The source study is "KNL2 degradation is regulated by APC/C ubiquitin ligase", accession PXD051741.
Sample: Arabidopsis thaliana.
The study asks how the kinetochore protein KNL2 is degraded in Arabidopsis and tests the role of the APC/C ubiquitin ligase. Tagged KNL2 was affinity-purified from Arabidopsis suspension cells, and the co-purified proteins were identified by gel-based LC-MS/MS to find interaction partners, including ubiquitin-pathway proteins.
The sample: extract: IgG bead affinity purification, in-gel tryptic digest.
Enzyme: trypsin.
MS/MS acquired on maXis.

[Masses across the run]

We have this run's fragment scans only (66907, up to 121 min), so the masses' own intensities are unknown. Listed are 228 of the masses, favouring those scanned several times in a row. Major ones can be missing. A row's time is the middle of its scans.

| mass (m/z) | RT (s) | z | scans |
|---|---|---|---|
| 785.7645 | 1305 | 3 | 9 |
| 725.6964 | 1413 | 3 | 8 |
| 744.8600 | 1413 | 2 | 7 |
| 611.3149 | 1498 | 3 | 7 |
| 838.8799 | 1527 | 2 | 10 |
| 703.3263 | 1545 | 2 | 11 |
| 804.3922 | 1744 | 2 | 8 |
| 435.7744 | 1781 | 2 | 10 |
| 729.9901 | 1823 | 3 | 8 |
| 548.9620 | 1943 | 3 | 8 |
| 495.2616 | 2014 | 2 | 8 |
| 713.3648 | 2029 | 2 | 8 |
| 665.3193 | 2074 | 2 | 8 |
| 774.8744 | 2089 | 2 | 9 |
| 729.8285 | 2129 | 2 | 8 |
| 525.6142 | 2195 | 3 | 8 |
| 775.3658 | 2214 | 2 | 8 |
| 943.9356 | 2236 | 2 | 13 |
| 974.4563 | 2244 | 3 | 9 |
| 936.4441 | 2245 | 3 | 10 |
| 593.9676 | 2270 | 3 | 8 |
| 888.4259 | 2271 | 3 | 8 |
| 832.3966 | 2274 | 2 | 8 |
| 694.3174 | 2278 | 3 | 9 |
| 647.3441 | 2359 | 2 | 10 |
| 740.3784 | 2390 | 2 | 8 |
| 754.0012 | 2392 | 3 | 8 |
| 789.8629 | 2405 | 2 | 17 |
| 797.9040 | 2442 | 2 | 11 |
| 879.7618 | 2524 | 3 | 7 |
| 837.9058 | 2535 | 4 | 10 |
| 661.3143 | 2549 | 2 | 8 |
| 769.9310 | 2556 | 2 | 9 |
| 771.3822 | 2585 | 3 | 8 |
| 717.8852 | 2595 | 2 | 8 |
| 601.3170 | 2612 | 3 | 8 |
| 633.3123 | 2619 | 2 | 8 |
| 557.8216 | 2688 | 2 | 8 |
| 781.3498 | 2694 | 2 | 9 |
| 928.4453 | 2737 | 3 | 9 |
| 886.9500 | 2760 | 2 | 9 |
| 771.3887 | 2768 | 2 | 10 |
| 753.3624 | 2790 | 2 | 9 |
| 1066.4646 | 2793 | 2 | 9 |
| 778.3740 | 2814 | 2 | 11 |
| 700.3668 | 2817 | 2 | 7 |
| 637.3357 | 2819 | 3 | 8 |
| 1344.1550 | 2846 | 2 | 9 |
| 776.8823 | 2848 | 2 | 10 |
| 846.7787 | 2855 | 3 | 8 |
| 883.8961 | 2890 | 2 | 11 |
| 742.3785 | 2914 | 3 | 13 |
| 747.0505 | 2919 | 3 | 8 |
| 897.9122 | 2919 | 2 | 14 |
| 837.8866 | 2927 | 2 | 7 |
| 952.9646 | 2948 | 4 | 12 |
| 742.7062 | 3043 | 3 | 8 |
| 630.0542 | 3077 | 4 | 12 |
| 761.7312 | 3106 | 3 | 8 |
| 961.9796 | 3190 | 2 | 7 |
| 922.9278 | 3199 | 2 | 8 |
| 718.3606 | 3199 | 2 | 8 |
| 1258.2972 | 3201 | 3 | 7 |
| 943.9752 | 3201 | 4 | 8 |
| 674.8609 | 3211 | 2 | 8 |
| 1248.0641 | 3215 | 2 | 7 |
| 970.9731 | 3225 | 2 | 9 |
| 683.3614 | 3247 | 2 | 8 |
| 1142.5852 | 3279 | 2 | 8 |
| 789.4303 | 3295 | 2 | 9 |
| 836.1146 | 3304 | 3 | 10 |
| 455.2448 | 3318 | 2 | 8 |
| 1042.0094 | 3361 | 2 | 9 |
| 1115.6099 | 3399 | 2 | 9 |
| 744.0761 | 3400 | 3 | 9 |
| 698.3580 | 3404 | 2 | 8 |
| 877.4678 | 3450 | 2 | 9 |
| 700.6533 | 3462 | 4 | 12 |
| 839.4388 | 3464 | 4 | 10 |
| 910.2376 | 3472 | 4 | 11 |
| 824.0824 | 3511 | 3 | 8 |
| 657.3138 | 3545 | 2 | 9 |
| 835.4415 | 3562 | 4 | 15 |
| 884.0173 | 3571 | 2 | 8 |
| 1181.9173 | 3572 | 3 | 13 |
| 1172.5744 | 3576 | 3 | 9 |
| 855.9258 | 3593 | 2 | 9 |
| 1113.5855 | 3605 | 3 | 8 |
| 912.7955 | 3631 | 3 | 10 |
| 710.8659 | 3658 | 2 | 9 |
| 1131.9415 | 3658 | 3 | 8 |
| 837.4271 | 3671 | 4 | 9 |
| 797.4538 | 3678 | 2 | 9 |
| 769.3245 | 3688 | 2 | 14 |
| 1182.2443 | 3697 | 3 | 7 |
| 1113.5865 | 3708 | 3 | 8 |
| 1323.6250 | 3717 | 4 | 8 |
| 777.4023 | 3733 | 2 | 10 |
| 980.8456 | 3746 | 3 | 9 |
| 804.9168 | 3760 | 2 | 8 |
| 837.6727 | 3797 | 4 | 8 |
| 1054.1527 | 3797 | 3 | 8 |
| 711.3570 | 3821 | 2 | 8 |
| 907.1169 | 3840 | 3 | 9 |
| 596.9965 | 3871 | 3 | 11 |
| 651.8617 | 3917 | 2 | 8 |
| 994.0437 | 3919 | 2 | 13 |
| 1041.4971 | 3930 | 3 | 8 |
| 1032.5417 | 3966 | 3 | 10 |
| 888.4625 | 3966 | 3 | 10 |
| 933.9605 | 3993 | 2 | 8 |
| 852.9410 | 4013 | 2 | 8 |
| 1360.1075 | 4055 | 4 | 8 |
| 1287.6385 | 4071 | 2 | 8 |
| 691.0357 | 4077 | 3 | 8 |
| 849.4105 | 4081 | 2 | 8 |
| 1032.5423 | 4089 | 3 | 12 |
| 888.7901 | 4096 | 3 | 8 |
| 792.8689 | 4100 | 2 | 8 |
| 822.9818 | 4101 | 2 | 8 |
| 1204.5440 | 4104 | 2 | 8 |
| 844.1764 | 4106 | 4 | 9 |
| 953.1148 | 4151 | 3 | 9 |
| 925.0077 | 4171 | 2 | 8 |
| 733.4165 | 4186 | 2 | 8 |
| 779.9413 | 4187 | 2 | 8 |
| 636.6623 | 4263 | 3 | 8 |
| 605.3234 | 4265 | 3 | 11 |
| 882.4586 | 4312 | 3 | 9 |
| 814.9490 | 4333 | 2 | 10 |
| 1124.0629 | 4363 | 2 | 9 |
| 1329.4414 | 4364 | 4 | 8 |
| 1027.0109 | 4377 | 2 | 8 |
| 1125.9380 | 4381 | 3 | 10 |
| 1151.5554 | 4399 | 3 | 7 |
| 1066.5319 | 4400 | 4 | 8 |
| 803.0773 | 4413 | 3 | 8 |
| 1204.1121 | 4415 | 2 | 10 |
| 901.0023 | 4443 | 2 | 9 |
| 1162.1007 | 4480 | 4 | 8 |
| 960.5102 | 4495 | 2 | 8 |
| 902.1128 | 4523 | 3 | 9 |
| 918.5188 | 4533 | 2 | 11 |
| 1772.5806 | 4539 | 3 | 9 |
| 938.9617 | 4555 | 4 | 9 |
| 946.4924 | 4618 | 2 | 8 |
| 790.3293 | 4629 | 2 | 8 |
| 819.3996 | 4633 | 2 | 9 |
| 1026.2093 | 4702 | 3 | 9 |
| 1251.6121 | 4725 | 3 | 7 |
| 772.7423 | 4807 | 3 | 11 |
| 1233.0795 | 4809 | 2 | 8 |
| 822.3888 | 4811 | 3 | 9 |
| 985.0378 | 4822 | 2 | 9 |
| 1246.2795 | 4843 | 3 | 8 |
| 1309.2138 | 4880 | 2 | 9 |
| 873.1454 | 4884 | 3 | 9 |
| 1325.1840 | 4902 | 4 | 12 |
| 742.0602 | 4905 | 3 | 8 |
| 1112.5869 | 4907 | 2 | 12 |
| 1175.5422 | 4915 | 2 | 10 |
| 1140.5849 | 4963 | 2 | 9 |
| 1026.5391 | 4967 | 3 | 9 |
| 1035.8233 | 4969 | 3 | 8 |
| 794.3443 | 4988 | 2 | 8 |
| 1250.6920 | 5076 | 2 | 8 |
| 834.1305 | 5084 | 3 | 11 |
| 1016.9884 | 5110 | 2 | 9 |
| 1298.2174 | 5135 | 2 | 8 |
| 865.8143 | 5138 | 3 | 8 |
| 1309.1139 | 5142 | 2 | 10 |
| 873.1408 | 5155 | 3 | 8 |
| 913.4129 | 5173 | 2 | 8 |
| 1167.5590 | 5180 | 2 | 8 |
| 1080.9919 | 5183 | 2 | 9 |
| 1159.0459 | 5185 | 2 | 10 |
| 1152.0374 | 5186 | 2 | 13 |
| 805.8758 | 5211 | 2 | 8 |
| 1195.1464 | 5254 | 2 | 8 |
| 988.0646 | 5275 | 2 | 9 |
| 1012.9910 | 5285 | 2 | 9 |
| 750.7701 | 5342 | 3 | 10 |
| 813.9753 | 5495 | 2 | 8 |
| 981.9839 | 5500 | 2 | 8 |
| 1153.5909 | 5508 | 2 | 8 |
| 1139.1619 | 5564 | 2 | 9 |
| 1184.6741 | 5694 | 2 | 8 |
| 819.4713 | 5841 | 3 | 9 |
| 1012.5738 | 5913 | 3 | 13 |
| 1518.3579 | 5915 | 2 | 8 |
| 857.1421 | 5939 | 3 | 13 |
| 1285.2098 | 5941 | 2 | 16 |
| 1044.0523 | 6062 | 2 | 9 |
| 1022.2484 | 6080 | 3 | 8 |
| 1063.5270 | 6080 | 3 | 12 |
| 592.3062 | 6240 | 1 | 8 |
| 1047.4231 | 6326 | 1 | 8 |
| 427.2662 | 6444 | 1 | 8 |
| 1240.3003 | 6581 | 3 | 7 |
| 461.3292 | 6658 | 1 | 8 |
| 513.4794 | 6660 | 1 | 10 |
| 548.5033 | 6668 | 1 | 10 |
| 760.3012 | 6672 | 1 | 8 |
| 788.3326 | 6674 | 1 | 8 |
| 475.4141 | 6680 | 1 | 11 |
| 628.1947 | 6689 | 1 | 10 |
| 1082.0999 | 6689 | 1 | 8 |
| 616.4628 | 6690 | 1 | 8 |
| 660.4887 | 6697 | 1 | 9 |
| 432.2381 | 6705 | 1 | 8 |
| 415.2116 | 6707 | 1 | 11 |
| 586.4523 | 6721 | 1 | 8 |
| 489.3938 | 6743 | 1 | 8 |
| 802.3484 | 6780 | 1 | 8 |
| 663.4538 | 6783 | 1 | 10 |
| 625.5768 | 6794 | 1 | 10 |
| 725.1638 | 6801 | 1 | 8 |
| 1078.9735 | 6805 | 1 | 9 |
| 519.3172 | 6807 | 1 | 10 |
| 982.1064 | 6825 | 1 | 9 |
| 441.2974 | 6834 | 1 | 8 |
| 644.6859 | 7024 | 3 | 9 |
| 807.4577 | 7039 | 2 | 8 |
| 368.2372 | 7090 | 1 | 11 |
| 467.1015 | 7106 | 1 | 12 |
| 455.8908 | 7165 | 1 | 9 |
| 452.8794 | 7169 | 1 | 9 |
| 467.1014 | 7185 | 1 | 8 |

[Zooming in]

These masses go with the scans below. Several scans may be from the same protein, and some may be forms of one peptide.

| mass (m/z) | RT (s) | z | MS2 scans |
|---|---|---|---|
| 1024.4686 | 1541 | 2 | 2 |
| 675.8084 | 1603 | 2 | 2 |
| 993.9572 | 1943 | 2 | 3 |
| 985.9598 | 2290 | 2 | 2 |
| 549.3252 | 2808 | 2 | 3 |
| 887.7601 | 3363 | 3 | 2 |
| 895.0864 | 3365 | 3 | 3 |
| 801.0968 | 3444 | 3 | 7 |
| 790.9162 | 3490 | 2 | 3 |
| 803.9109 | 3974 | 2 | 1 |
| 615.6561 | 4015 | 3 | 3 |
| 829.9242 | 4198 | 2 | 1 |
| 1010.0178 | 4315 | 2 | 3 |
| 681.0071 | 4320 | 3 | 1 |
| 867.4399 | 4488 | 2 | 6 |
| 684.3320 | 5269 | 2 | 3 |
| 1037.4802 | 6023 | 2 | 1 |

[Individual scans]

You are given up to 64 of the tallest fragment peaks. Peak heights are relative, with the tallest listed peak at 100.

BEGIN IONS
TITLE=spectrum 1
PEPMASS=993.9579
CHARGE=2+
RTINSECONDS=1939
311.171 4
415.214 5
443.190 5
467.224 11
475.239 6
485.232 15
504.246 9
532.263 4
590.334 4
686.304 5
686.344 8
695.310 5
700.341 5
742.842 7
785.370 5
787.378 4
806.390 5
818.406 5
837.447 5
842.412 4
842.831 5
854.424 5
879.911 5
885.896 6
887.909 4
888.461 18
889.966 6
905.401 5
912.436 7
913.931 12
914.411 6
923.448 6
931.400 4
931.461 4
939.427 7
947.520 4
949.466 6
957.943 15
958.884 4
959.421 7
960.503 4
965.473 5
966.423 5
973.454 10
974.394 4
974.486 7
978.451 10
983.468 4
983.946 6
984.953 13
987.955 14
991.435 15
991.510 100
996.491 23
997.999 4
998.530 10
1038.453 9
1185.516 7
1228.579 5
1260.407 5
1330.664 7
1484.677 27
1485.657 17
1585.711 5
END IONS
Ranked matches:
- VNSTTPTTFDQTAEATM(+15.99)R | toss-up
Protein: WRKY transcription factor 6 (WRKY6, Q9C519), if the peptide is right
Ion assignments: 1038.453 y9, 1185.516 y10, 1484.677 y13, 742.842 y13^2+, 1585.711 y14, 949.466 b9, 905.401 y8-H2O, 485.232 b5-H2O, 785.370 b8-NH3, 931.461 b9-H2O, 984.953 prec-H2O^2+

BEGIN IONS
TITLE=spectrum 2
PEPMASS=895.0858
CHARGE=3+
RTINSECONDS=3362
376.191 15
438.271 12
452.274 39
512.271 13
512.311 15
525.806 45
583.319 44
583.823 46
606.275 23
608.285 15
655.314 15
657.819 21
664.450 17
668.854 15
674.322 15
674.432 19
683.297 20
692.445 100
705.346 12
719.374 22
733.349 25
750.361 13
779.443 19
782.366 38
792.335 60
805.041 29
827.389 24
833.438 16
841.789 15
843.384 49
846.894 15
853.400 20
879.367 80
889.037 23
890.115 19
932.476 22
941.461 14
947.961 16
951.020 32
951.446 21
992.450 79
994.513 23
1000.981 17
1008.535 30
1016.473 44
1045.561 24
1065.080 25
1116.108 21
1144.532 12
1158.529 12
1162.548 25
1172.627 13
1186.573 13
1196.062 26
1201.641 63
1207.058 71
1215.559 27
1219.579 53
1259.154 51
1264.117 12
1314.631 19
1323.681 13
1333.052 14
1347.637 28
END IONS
Ranked matches: none found

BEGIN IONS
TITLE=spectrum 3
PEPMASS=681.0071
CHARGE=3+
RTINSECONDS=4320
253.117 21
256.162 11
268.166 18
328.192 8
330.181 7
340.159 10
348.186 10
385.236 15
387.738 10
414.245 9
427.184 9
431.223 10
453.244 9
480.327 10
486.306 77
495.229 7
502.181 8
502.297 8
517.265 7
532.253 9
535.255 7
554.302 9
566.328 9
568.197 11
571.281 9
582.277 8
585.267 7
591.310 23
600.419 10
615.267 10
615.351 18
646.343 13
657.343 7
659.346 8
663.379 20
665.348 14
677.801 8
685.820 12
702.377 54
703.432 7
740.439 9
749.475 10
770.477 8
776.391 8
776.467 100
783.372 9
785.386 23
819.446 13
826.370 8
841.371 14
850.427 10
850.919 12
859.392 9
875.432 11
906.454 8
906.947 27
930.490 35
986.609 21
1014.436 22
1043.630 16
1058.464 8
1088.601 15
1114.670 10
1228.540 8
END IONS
Ranked matches:
- VEIESLFDGVDLSEPLTR with a sodium ion in place of a proton (+21.982 Da); the site is not settled | toss-up
Protein: Heat shock 70 kDa protein BIP2 (BIP2, Q39043), if the peptide is right
Ion assignments: 486.306 y4, 615.351 y5, 702.377 y6, 930.490 y8, 685.820 y12^2+, 850.427 y15^2+, 906.947 y16^2+

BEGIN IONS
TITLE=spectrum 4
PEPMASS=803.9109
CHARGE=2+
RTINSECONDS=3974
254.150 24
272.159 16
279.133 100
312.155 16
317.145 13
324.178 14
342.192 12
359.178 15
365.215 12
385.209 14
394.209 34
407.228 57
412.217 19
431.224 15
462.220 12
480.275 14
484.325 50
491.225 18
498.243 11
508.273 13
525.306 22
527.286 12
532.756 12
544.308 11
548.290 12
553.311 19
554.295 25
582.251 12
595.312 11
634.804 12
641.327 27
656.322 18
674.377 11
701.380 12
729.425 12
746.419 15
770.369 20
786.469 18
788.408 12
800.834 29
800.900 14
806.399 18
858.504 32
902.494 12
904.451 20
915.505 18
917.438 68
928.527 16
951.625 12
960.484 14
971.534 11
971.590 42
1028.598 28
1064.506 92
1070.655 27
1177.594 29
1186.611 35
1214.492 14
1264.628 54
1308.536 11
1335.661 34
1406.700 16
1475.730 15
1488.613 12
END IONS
Ranked matches:
- ISAASIFFESFPYK | near certain
Protein: Serine hydroxymethyltransferase 7 (SHM7, Q84WV0)
Ion assignments: 407.228 y3, 554.295 y4, 641.327 y5, 770.369 y6, 917.438 y7, 1064.506 y8, 532.756 y8^2+, 1177.594 y9, 1264.628 y10, 1335.661 y11, 1406.700 y12, 272.159 b3, 254.150 b3-H2O, 412.217 b5-H2O, 525.306 b6-H2O, 317.145 int. SAAS

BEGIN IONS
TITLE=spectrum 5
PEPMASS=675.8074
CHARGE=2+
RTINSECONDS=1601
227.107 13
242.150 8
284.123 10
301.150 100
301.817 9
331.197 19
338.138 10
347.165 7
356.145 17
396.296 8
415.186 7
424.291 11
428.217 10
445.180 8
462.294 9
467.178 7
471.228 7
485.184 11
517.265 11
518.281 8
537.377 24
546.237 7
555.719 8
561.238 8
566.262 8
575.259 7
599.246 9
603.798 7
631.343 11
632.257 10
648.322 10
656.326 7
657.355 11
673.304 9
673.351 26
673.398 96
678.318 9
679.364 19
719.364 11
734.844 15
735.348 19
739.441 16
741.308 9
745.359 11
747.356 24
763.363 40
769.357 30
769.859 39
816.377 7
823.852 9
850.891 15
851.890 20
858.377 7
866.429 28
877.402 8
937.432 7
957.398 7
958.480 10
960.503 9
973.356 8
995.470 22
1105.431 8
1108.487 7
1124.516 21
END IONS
Ranked matches:
- (+26.02)-EAEEFAEEDKK | likely
Protein: Heat shock 70 kDa protein BIP2 (BIP2, Q39043) (or a close relative), if the peptide is right
Ion assignments: 648.322 y5, 719.364 y6, 866.429 y7, 995.470 y8, 1124.516 y9, 227.107 b2, 356.145 b3, 485.184 b4, 632.257 b5, 338.138 b3-H2O, 467.178 b4-H2O

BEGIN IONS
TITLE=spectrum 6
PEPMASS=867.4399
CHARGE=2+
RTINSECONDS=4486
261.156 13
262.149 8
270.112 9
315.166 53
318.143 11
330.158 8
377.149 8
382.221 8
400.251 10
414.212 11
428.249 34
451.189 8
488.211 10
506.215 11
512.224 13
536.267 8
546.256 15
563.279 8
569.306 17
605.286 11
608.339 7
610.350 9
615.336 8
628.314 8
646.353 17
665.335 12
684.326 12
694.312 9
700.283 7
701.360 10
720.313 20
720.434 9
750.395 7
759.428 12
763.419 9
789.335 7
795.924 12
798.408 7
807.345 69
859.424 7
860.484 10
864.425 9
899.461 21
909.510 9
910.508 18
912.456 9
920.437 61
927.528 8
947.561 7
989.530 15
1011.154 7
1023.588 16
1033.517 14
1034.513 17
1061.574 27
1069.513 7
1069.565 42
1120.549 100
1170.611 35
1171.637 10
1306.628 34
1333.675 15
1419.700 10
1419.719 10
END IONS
Ranked matches:
- SLNLWSLISDVDESR | near certain
Protein: Protein SLOW WALKER 1 (SWA1, O82266)
Ion assignments: 262.149 y2, 506.215 y4, 605.286 y5, 720.313 y6, 807.345 y7, 920.437 y8, 1033.517 y9, 1120.549 y10, 1306.628 y11, 1419.719 y12, 315.166 b3, 428.249 b4, 701.360 b6, 927.528 b8, 488.211 y4-H2O, 789.335 y7-H2O, 684.326 b6-NH3, 909.510 b8-H2O, 910.508 b8-NH3, 400.251 a4, 414.212 int. NLW, 1034.513 y9 isotope
Further peaks fit a co-eluting peptide: EASIYTGITIAEYFR [z=2] - 798.408 y6, 899.461 y7, 1069.565 y9, 1170.611 y10, 1333.675 y11

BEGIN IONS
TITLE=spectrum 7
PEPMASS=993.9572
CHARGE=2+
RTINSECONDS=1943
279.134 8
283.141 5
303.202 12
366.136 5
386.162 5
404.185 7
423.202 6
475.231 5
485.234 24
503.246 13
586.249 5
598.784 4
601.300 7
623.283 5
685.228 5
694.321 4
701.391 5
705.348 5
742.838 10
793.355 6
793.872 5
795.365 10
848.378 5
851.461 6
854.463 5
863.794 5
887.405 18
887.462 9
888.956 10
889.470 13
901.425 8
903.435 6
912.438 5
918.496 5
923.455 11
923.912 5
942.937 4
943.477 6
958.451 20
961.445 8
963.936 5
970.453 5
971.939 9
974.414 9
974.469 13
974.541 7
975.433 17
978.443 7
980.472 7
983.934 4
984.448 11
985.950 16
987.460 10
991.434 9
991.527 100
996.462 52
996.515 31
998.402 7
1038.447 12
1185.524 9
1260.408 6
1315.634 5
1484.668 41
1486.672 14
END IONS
Ranked matches:
- VNSTTPTTFDQTAEATM(+15.99)R | near certain
Protein: WRKY transcription factor 6 (WRKY6, Q9C519)
Ion assignments: 423.202 y3, 623.283 y5, 694.321 y6, 795.365 y7, 1038.447 y9, 1185.524 y10, 1484.668 y13, 742.838 y13^2+, 793.355 y14^2+, 887.405 y16^2+, 503.246 b5, 283.141 b3-H2O, 485.234 b5-H2O

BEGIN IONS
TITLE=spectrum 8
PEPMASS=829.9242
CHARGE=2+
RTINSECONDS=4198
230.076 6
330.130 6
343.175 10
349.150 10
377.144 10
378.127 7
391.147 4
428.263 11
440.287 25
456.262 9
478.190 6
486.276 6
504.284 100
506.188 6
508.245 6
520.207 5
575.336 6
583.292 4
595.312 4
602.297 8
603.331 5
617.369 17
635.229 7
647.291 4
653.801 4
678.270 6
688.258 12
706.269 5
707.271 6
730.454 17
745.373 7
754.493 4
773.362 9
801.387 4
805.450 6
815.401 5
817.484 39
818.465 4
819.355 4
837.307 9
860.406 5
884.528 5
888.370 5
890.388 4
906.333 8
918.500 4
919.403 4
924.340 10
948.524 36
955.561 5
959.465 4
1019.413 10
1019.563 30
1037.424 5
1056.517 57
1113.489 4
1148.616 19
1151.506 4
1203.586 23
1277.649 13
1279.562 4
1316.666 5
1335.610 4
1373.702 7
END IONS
Ranked matches:
- VWGLFPVDPLSGEDK | near certain
Protein: Nibrin homolog (NBS1, Q0H8D7)
Ion assignments: 745.373 y7, 860.406 y8, 959.465 y9, 1056.517 y10, 1203.586 y11, 602.297 y11^2+, 1316.666 y12, 1373.702 y13, 343.175 b3, 456.262 b4, 603.331 b5, 428.263 a4, 575.336 a5

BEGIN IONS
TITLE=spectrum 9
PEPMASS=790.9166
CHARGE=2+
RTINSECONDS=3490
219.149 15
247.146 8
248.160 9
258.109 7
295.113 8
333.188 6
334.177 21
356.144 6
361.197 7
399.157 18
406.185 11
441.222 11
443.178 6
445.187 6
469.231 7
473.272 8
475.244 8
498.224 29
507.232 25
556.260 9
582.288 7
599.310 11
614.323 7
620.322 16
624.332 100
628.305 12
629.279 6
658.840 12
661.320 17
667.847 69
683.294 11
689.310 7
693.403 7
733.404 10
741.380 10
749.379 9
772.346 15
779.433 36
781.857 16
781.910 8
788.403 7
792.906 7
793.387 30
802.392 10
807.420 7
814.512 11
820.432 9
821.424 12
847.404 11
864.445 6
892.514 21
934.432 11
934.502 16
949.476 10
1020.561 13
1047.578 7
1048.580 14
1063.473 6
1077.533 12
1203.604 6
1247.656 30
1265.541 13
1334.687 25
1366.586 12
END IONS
Ranked matches:
- VFSPEEISAM(+15.99)ILTK | very likely
Protein: Heat shock 70 kDa protein BIP2 (BIP2, Q39043) (or a close relative)
Ion assignments: 248.160 y2, 779.433 y7, 892.514 y8, 1247.656 y11, 624.332 y11^2+, 1334.687 y12, 667.847 y12^2+, 741.380 y13^2+, 247.146 b2, 334.177 b3, 689.310 b6, 802.392 b7, 658.840 y12-H2O^2+, 219.149 a2, 661.320 a6, 781.910 prec-H2O^2+, 356.144 int. PEE, 443.178 int. SPEE, 469.231 int. PEEI, 556.260 int. PEEIS

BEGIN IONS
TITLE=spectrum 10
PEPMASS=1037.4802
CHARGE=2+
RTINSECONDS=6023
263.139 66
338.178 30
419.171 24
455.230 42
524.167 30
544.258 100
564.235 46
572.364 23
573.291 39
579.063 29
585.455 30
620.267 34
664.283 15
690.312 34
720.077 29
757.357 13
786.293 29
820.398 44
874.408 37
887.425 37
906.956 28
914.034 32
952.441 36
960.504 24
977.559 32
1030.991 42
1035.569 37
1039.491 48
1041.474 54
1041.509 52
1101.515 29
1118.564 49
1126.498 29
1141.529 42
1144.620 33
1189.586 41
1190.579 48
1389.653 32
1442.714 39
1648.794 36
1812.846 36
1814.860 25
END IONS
Ranked matches: unknown

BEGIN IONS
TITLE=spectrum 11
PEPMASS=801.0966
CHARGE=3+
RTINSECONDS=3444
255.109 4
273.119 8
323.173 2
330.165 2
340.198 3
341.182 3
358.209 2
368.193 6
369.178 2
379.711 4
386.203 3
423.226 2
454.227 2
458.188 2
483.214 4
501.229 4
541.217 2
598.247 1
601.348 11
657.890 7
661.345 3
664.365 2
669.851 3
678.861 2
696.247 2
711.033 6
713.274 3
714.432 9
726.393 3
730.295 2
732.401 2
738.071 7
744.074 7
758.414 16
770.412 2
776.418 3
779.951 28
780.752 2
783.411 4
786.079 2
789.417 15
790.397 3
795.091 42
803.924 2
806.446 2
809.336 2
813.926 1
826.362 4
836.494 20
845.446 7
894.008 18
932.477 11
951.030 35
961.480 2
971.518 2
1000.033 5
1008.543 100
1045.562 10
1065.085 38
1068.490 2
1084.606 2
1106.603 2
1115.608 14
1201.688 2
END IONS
Ranked matches: none found

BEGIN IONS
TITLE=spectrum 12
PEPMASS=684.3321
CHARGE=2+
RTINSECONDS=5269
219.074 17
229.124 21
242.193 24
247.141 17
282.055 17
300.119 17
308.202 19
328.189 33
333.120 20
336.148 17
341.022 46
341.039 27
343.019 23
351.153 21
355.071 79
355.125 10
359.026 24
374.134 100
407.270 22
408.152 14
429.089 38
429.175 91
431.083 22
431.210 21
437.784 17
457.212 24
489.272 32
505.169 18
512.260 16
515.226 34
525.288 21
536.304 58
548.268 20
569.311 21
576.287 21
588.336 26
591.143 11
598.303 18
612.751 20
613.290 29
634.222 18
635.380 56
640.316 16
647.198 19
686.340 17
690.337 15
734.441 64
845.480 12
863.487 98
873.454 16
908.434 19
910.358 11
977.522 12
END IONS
Ranked matches:
- (-17.03)-QDFMEVVEFLK | near certain
Protein: ATP-dependent zinc metalloprotease FTSH 2, chloroplastic (FTSH2, O80860) (or a close relative)
Ion assignments: 407.270 y3, 536.304 y4, 635.380 y5, 734.441 y6, 863.487 y7, 374.134 b3, 505.169 b4, 634.222 b5, 845.480 y7-H2O, 328.189 int. EVV, 489.272 int. VEFL

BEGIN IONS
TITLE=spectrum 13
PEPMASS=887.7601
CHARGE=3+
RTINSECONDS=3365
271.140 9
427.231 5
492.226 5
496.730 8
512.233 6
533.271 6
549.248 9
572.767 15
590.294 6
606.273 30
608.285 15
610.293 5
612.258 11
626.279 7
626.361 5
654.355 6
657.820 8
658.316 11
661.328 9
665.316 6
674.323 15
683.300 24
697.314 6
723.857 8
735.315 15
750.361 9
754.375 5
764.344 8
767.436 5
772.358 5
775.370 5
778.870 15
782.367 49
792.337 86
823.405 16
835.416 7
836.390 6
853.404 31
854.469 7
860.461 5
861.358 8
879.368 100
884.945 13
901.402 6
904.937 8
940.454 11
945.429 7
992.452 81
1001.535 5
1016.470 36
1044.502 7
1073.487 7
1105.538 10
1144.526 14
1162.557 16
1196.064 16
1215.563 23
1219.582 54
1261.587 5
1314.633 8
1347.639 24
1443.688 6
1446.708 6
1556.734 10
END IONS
Ranked matches:
- GVNPDEAVAYGAAVQGGILSGEGGDETK | near certain
Protein: Heat shock 70 kDa protein BIP2 (BIP2, Q39043) (or a close relative)
Ion assignments: 492.226 y4, 549.248 y5, 606.273 y6, 735.315 y7, 792.337 y8, 879.368 y9, 992.452 y10, 496.730 y10^2+, 1105.538 y11, 1162.557 y12, 1219.582 y13, 610.293 y13^2+, 1347.639 y14, 674.323 y14^2+, 1446.708 y15, 723.857 y15^2+, 823.405 y18^2+, 904.937 y19^2+, 940.454 y20^2+, 1196.064 y25^2+, 271.140 b3, 612.258 b6, 683.300 b7, 782.367 b8, 853.404 b9, 1016.470 b10, 1073.487 b11, 1144.526 b12, 1215.563 b13, 1314.633 b14, 1556.734 b17, 861.358 y9-H2O, 665.316 y14-H2O^2+, 754.375 a8, 512.233 int. PDEAV
Further peaks fit a co-eluting peptide: C(+57.02)FGFVNFENPEDAAR [z=2] - 658.316 y6, 772.358 y7, 901.402 y8, 1261.587 y11

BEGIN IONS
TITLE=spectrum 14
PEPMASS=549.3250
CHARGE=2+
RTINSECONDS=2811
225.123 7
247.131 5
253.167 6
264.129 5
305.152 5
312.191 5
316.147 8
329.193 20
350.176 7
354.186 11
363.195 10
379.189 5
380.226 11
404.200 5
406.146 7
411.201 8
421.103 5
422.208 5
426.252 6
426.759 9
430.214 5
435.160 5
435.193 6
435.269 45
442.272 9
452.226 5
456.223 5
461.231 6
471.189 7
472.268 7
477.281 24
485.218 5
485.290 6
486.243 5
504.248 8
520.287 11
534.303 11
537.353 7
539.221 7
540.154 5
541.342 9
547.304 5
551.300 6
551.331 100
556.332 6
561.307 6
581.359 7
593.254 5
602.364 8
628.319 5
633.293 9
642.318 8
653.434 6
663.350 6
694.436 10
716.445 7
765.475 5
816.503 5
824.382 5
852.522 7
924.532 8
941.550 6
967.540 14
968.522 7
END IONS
Ranked matches:
- LDSALLRPGR | likely
- IDSALLRPGR | long shot
Protein: ATP-dependent zinc metalloprotease FTSH 2, chloroplastic (FTSH2, O80860) (or a close relative)
Ion assignments, assuming the first: 329.193 y3, 485.290 y4, 435.269 y8^2+, 316.147 b3, 581.359 y5-NH3, 694.436 y6-NH3, 765.475 y7-NH3, 852.522 y8-NH3, 426.759 y8-NH3^2+, 967.540 y9-NH3

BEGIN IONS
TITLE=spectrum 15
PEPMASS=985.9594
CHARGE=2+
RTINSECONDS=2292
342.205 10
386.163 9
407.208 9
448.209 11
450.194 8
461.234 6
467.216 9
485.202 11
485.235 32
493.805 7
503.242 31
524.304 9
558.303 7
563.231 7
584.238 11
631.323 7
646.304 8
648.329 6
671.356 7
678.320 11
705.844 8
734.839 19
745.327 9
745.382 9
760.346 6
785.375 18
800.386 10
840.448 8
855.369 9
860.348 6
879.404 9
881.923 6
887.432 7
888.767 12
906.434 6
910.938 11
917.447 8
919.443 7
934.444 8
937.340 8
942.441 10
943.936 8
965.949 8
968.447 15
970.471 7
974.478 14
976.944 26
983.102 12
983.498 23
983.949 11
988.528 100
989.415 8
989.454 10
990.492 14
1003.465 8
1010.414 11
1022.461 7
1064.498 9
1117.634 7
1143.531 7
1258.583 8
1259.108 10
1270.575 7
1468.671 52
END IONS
Relative to scan 7, the neutral mass is about 16.00 Da lighter. The peaks in common include that scan's b5. Shifted by that mass, divided by the ion's charge: scan 7's y3 to 407.208, y6 to 678.320, y9 to 1022.461, y13 to 1468.671, y13^2+ to 734.839.
Ranked matches:
- VNSTTPTTFDQTAEATMR | very likely
Protein: WRKY transcription factor 6 (WRKY6, Q9C519)
Ion assignments: 407.208 y3, 678.320 y6, 1022.461 y9, 1270.575 y11, 1468.671 y13, 734.839 y13^2+, 785.375 y14^2+, 879.404 y16^2+, 503.242 b5, 1064.498 b10, 485.235 b5-H2O, 976.944 prec-H2O^2+

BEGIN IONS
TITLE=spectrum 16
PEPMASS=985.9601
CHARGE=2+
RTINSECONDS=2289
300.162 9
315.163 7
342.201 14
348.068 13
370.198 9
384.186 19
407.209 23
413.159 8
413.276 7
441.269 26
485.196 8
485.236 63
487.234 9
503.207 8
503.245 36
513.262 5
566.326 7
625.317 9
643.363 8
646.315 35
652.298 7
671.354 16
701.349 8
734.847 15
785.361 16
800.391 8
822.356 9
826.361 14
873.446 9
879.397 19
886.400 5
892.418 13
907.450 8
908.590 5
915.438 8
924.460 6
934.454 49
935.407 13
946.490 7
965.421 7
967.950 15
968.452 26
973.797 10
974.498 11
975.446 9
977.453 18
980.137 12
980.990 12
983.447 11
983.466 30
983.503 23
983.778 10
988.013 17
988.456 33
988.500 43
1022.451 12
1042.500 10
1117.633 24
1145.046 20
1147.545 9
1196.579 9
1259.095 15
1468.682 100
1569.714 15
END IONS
Same precursor as scan 15 and at about the same time. Recurring here: that scan's b5, y3, y9, y13, y13^2+, y14^2+ and y16^2+.
Ranked matches:
- VNSTTPTTFDQTAEATMR | very likely
Protein: WRKY transcription factor 6 (WRKY6, Q9C519)
Ion assignments: 407.209 y3, 1022.451 y9, 1468.682 y13, 734.847 y13^2+, 1569.714 y14, 785.361 y14^2+, 879.397 y16^2+, 503.245 b5, 701.349 b7, 384.186 b4-H2O, 485.236 b5-H2O, 977.453 prec-NH3^2+

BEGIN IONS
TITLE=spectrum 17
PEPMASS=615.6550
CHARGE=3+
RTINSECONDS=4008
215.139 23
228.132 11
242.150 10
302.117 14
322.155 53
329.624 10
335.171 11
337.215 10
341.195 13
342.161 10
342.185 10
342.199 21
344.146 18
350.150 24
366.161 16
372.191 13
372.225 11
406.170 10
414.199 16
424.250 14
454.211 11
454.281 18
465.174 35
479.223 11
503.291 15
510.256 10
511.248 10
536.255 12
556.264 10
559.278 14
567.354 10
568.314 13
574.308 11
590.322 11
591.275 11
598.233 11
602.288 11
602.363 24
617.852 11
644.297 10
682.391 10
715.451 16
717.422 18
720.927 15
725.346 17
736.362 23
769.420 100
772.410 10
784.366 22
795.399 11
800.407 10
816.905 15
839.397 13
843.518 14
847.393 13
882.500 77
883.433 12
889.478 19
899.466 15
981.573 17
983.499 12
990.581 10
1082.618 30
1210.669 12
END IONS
Ranked matches:
- YWDVAGATVISDLLGHK | near certain
Protein: Protein SLOW WALKER 1 (SWA1, O82266)
Ion assignments: 341.195 y3, 454.281 y4, 567.354 y5, 682.391 y6, 769.420 y7, 882.500 y8, 981.573 y9, 1082.618 y10, 1210.669 y12, 350.150 b2, 465.174 b3, 322.155 a2, 228.132 int. VAG, 342.199 int. DLL

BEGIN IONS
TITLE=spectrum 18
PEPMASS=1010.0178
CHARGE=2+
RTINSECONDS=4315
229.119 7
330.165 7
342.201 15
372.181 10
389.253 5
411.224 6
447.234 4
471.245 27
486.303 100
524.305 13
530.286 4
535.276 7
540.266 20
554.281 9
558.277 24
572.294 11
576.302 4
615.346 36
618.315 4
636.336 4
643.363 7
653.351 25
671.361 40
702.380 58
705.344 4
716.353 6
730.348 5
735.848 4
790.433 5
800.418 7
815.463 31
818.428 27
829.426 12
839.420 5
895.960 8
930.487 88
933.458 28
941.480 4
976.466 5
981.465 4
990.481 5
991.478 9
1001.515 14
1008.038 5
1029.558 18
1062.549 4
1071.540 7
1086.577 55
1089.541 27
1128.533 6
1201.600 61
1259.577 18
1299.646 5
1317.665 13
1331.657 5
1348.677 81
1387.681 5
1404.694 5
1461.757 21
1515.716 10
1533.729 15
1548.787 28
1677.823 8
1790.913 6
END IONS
Ranked matches:
- VEIESLFDGVDLSEPLTR | near certain
Protein: Heat shock 70 kDa protein BIP2 (BIP2, Q39043)
Ion assignments: 389.253 y3, 486.303 y4, 615.346 y5, 702.380 y6, 815.463 y7, 930.487 y8, 1029.558 y9, 1086.577 y10, 1201.600 y11, 1348.677 y12, 1461.757 y13, 1548.787 y14, 1677.823 y15, 839.420 y15^2+, 1790.913 y16, 895.960 y16^2+, 229.119 b2, 342.201 b3, 471.245 b4, 558.277 b5, 671.361 b6, 818.428 b7, 933.458 b8, 990.481 b9, 1089.541 b10, 1317.665 b12, 1404.694 b13, 1533.729 b14, 535.276 y10-NH3^2+, 1331.657 y12-NH3, 540.266 b5-H2O, 653.351 b6-H2O, 800.418 b7-H2O, 1071.540 b10-H2O, 1299.646 b12-H2O, 1515.716 b14-H2O, 530.286 a5, 643.363 a6, 790.433 a7, 1001.515 prec-NH3^2+, 330.165 int. IES

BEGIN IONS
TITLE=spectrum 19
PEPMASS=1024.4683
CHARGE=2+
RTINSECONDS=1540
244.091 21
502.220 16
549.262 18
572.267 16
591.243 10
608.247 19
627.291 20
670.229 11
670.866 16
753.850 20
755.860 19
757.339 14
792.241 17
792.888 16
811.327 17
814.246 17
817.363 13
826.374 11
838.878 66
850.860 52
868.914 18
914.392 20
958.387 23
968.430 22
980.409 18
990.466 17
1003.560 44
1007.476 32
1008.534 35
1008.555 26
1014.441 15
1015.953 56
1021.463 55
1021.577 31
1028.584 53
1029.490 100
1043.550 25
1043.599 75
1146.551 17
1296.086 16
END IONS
Ranked matches: no peptide assigned

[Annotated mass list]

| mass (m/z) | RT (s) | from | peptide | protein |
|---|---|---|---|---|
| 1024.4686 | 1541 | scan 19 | not assigned | - |
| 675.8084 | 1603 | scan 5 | (+26.02)-EAEEFAEEDKK (uncertain) | BIP2 (or a close relative), if the peptide is right |
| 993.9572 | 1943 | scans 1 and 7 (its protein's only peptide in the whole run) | VNSTTPTTFDQTAEATM(+15.99)R | WRKY6 (rests on one peptide) |
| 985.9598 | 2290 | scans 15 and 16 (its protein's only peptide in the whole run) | VNSTTPTTFDQTAEATMR | WRKY6 (rests on one peptide) |
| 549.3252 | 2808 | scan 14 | LDSALLRPGR (I or L uncertain) | FTSH2 (or a close relative) |
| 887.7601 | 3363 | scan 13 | GVNPDEAVAYGAAVQGGILSGEGGDETK | BIP2 (or a close relative) |
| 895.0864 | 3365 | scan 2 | not assigned | - |
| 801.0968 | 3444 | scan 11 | not assigned | - |
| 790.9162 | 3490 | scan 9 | VFSPEEISAM(+15.99)ILTK | BIP2 (or a close relative) |
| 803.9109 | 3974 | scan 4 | ISAASIFFESFPYK | SHM7 |
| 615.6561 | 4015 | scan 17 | YWDVAGATVISDLLGHK | SWA1 |
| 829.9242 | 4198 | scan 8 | VWGLFPVDPLSGEDK | NBS1 |
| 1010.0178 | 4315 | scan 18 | VEIESLFDGVDLSEPLTR | BIP2 |
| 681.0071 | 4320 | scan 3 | VEIESLFDGVDLSEPLTR and a sodium ion in place of a proton (+21.982 Da), position not fixed by the fragments (only a guess) | BIP2, if the peptide is right |
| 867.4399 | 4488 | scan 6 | SLNLWSLISDVDESR | SWA1 |
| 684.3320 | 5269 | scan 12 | (-17.03)-QDFMEVVEFLK | FTSH2 (or a close relative) |
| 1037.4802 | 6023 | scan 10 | not assigned | - |

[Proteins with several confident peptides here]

- Scans 6 and 17: 2 peptides of Protein SLOW WALKER 1 (SWA1, O82266). These scans cover residues 162-178 and 349-363 of its 530 residues.
- Scans 9, 13 and 18: 3 peptides of Heat shock 70 kDa protein BIP2 (BIP2, Q39043). These scans cover residues 145-158, 313-330 and 393-420 of its 668 residues. 2 of the peptides could also come from a close relative. Scans 3 and 5 may belong here too.
- Scans 12 and 14: 2 peptides of ATP-dependent zinc metalloprotease FTSH 2, chloroplastic (FTSH2, O80860). These scans cover residues 237-247 and 378-387 of its 695 residues. Each could also come from a close relative.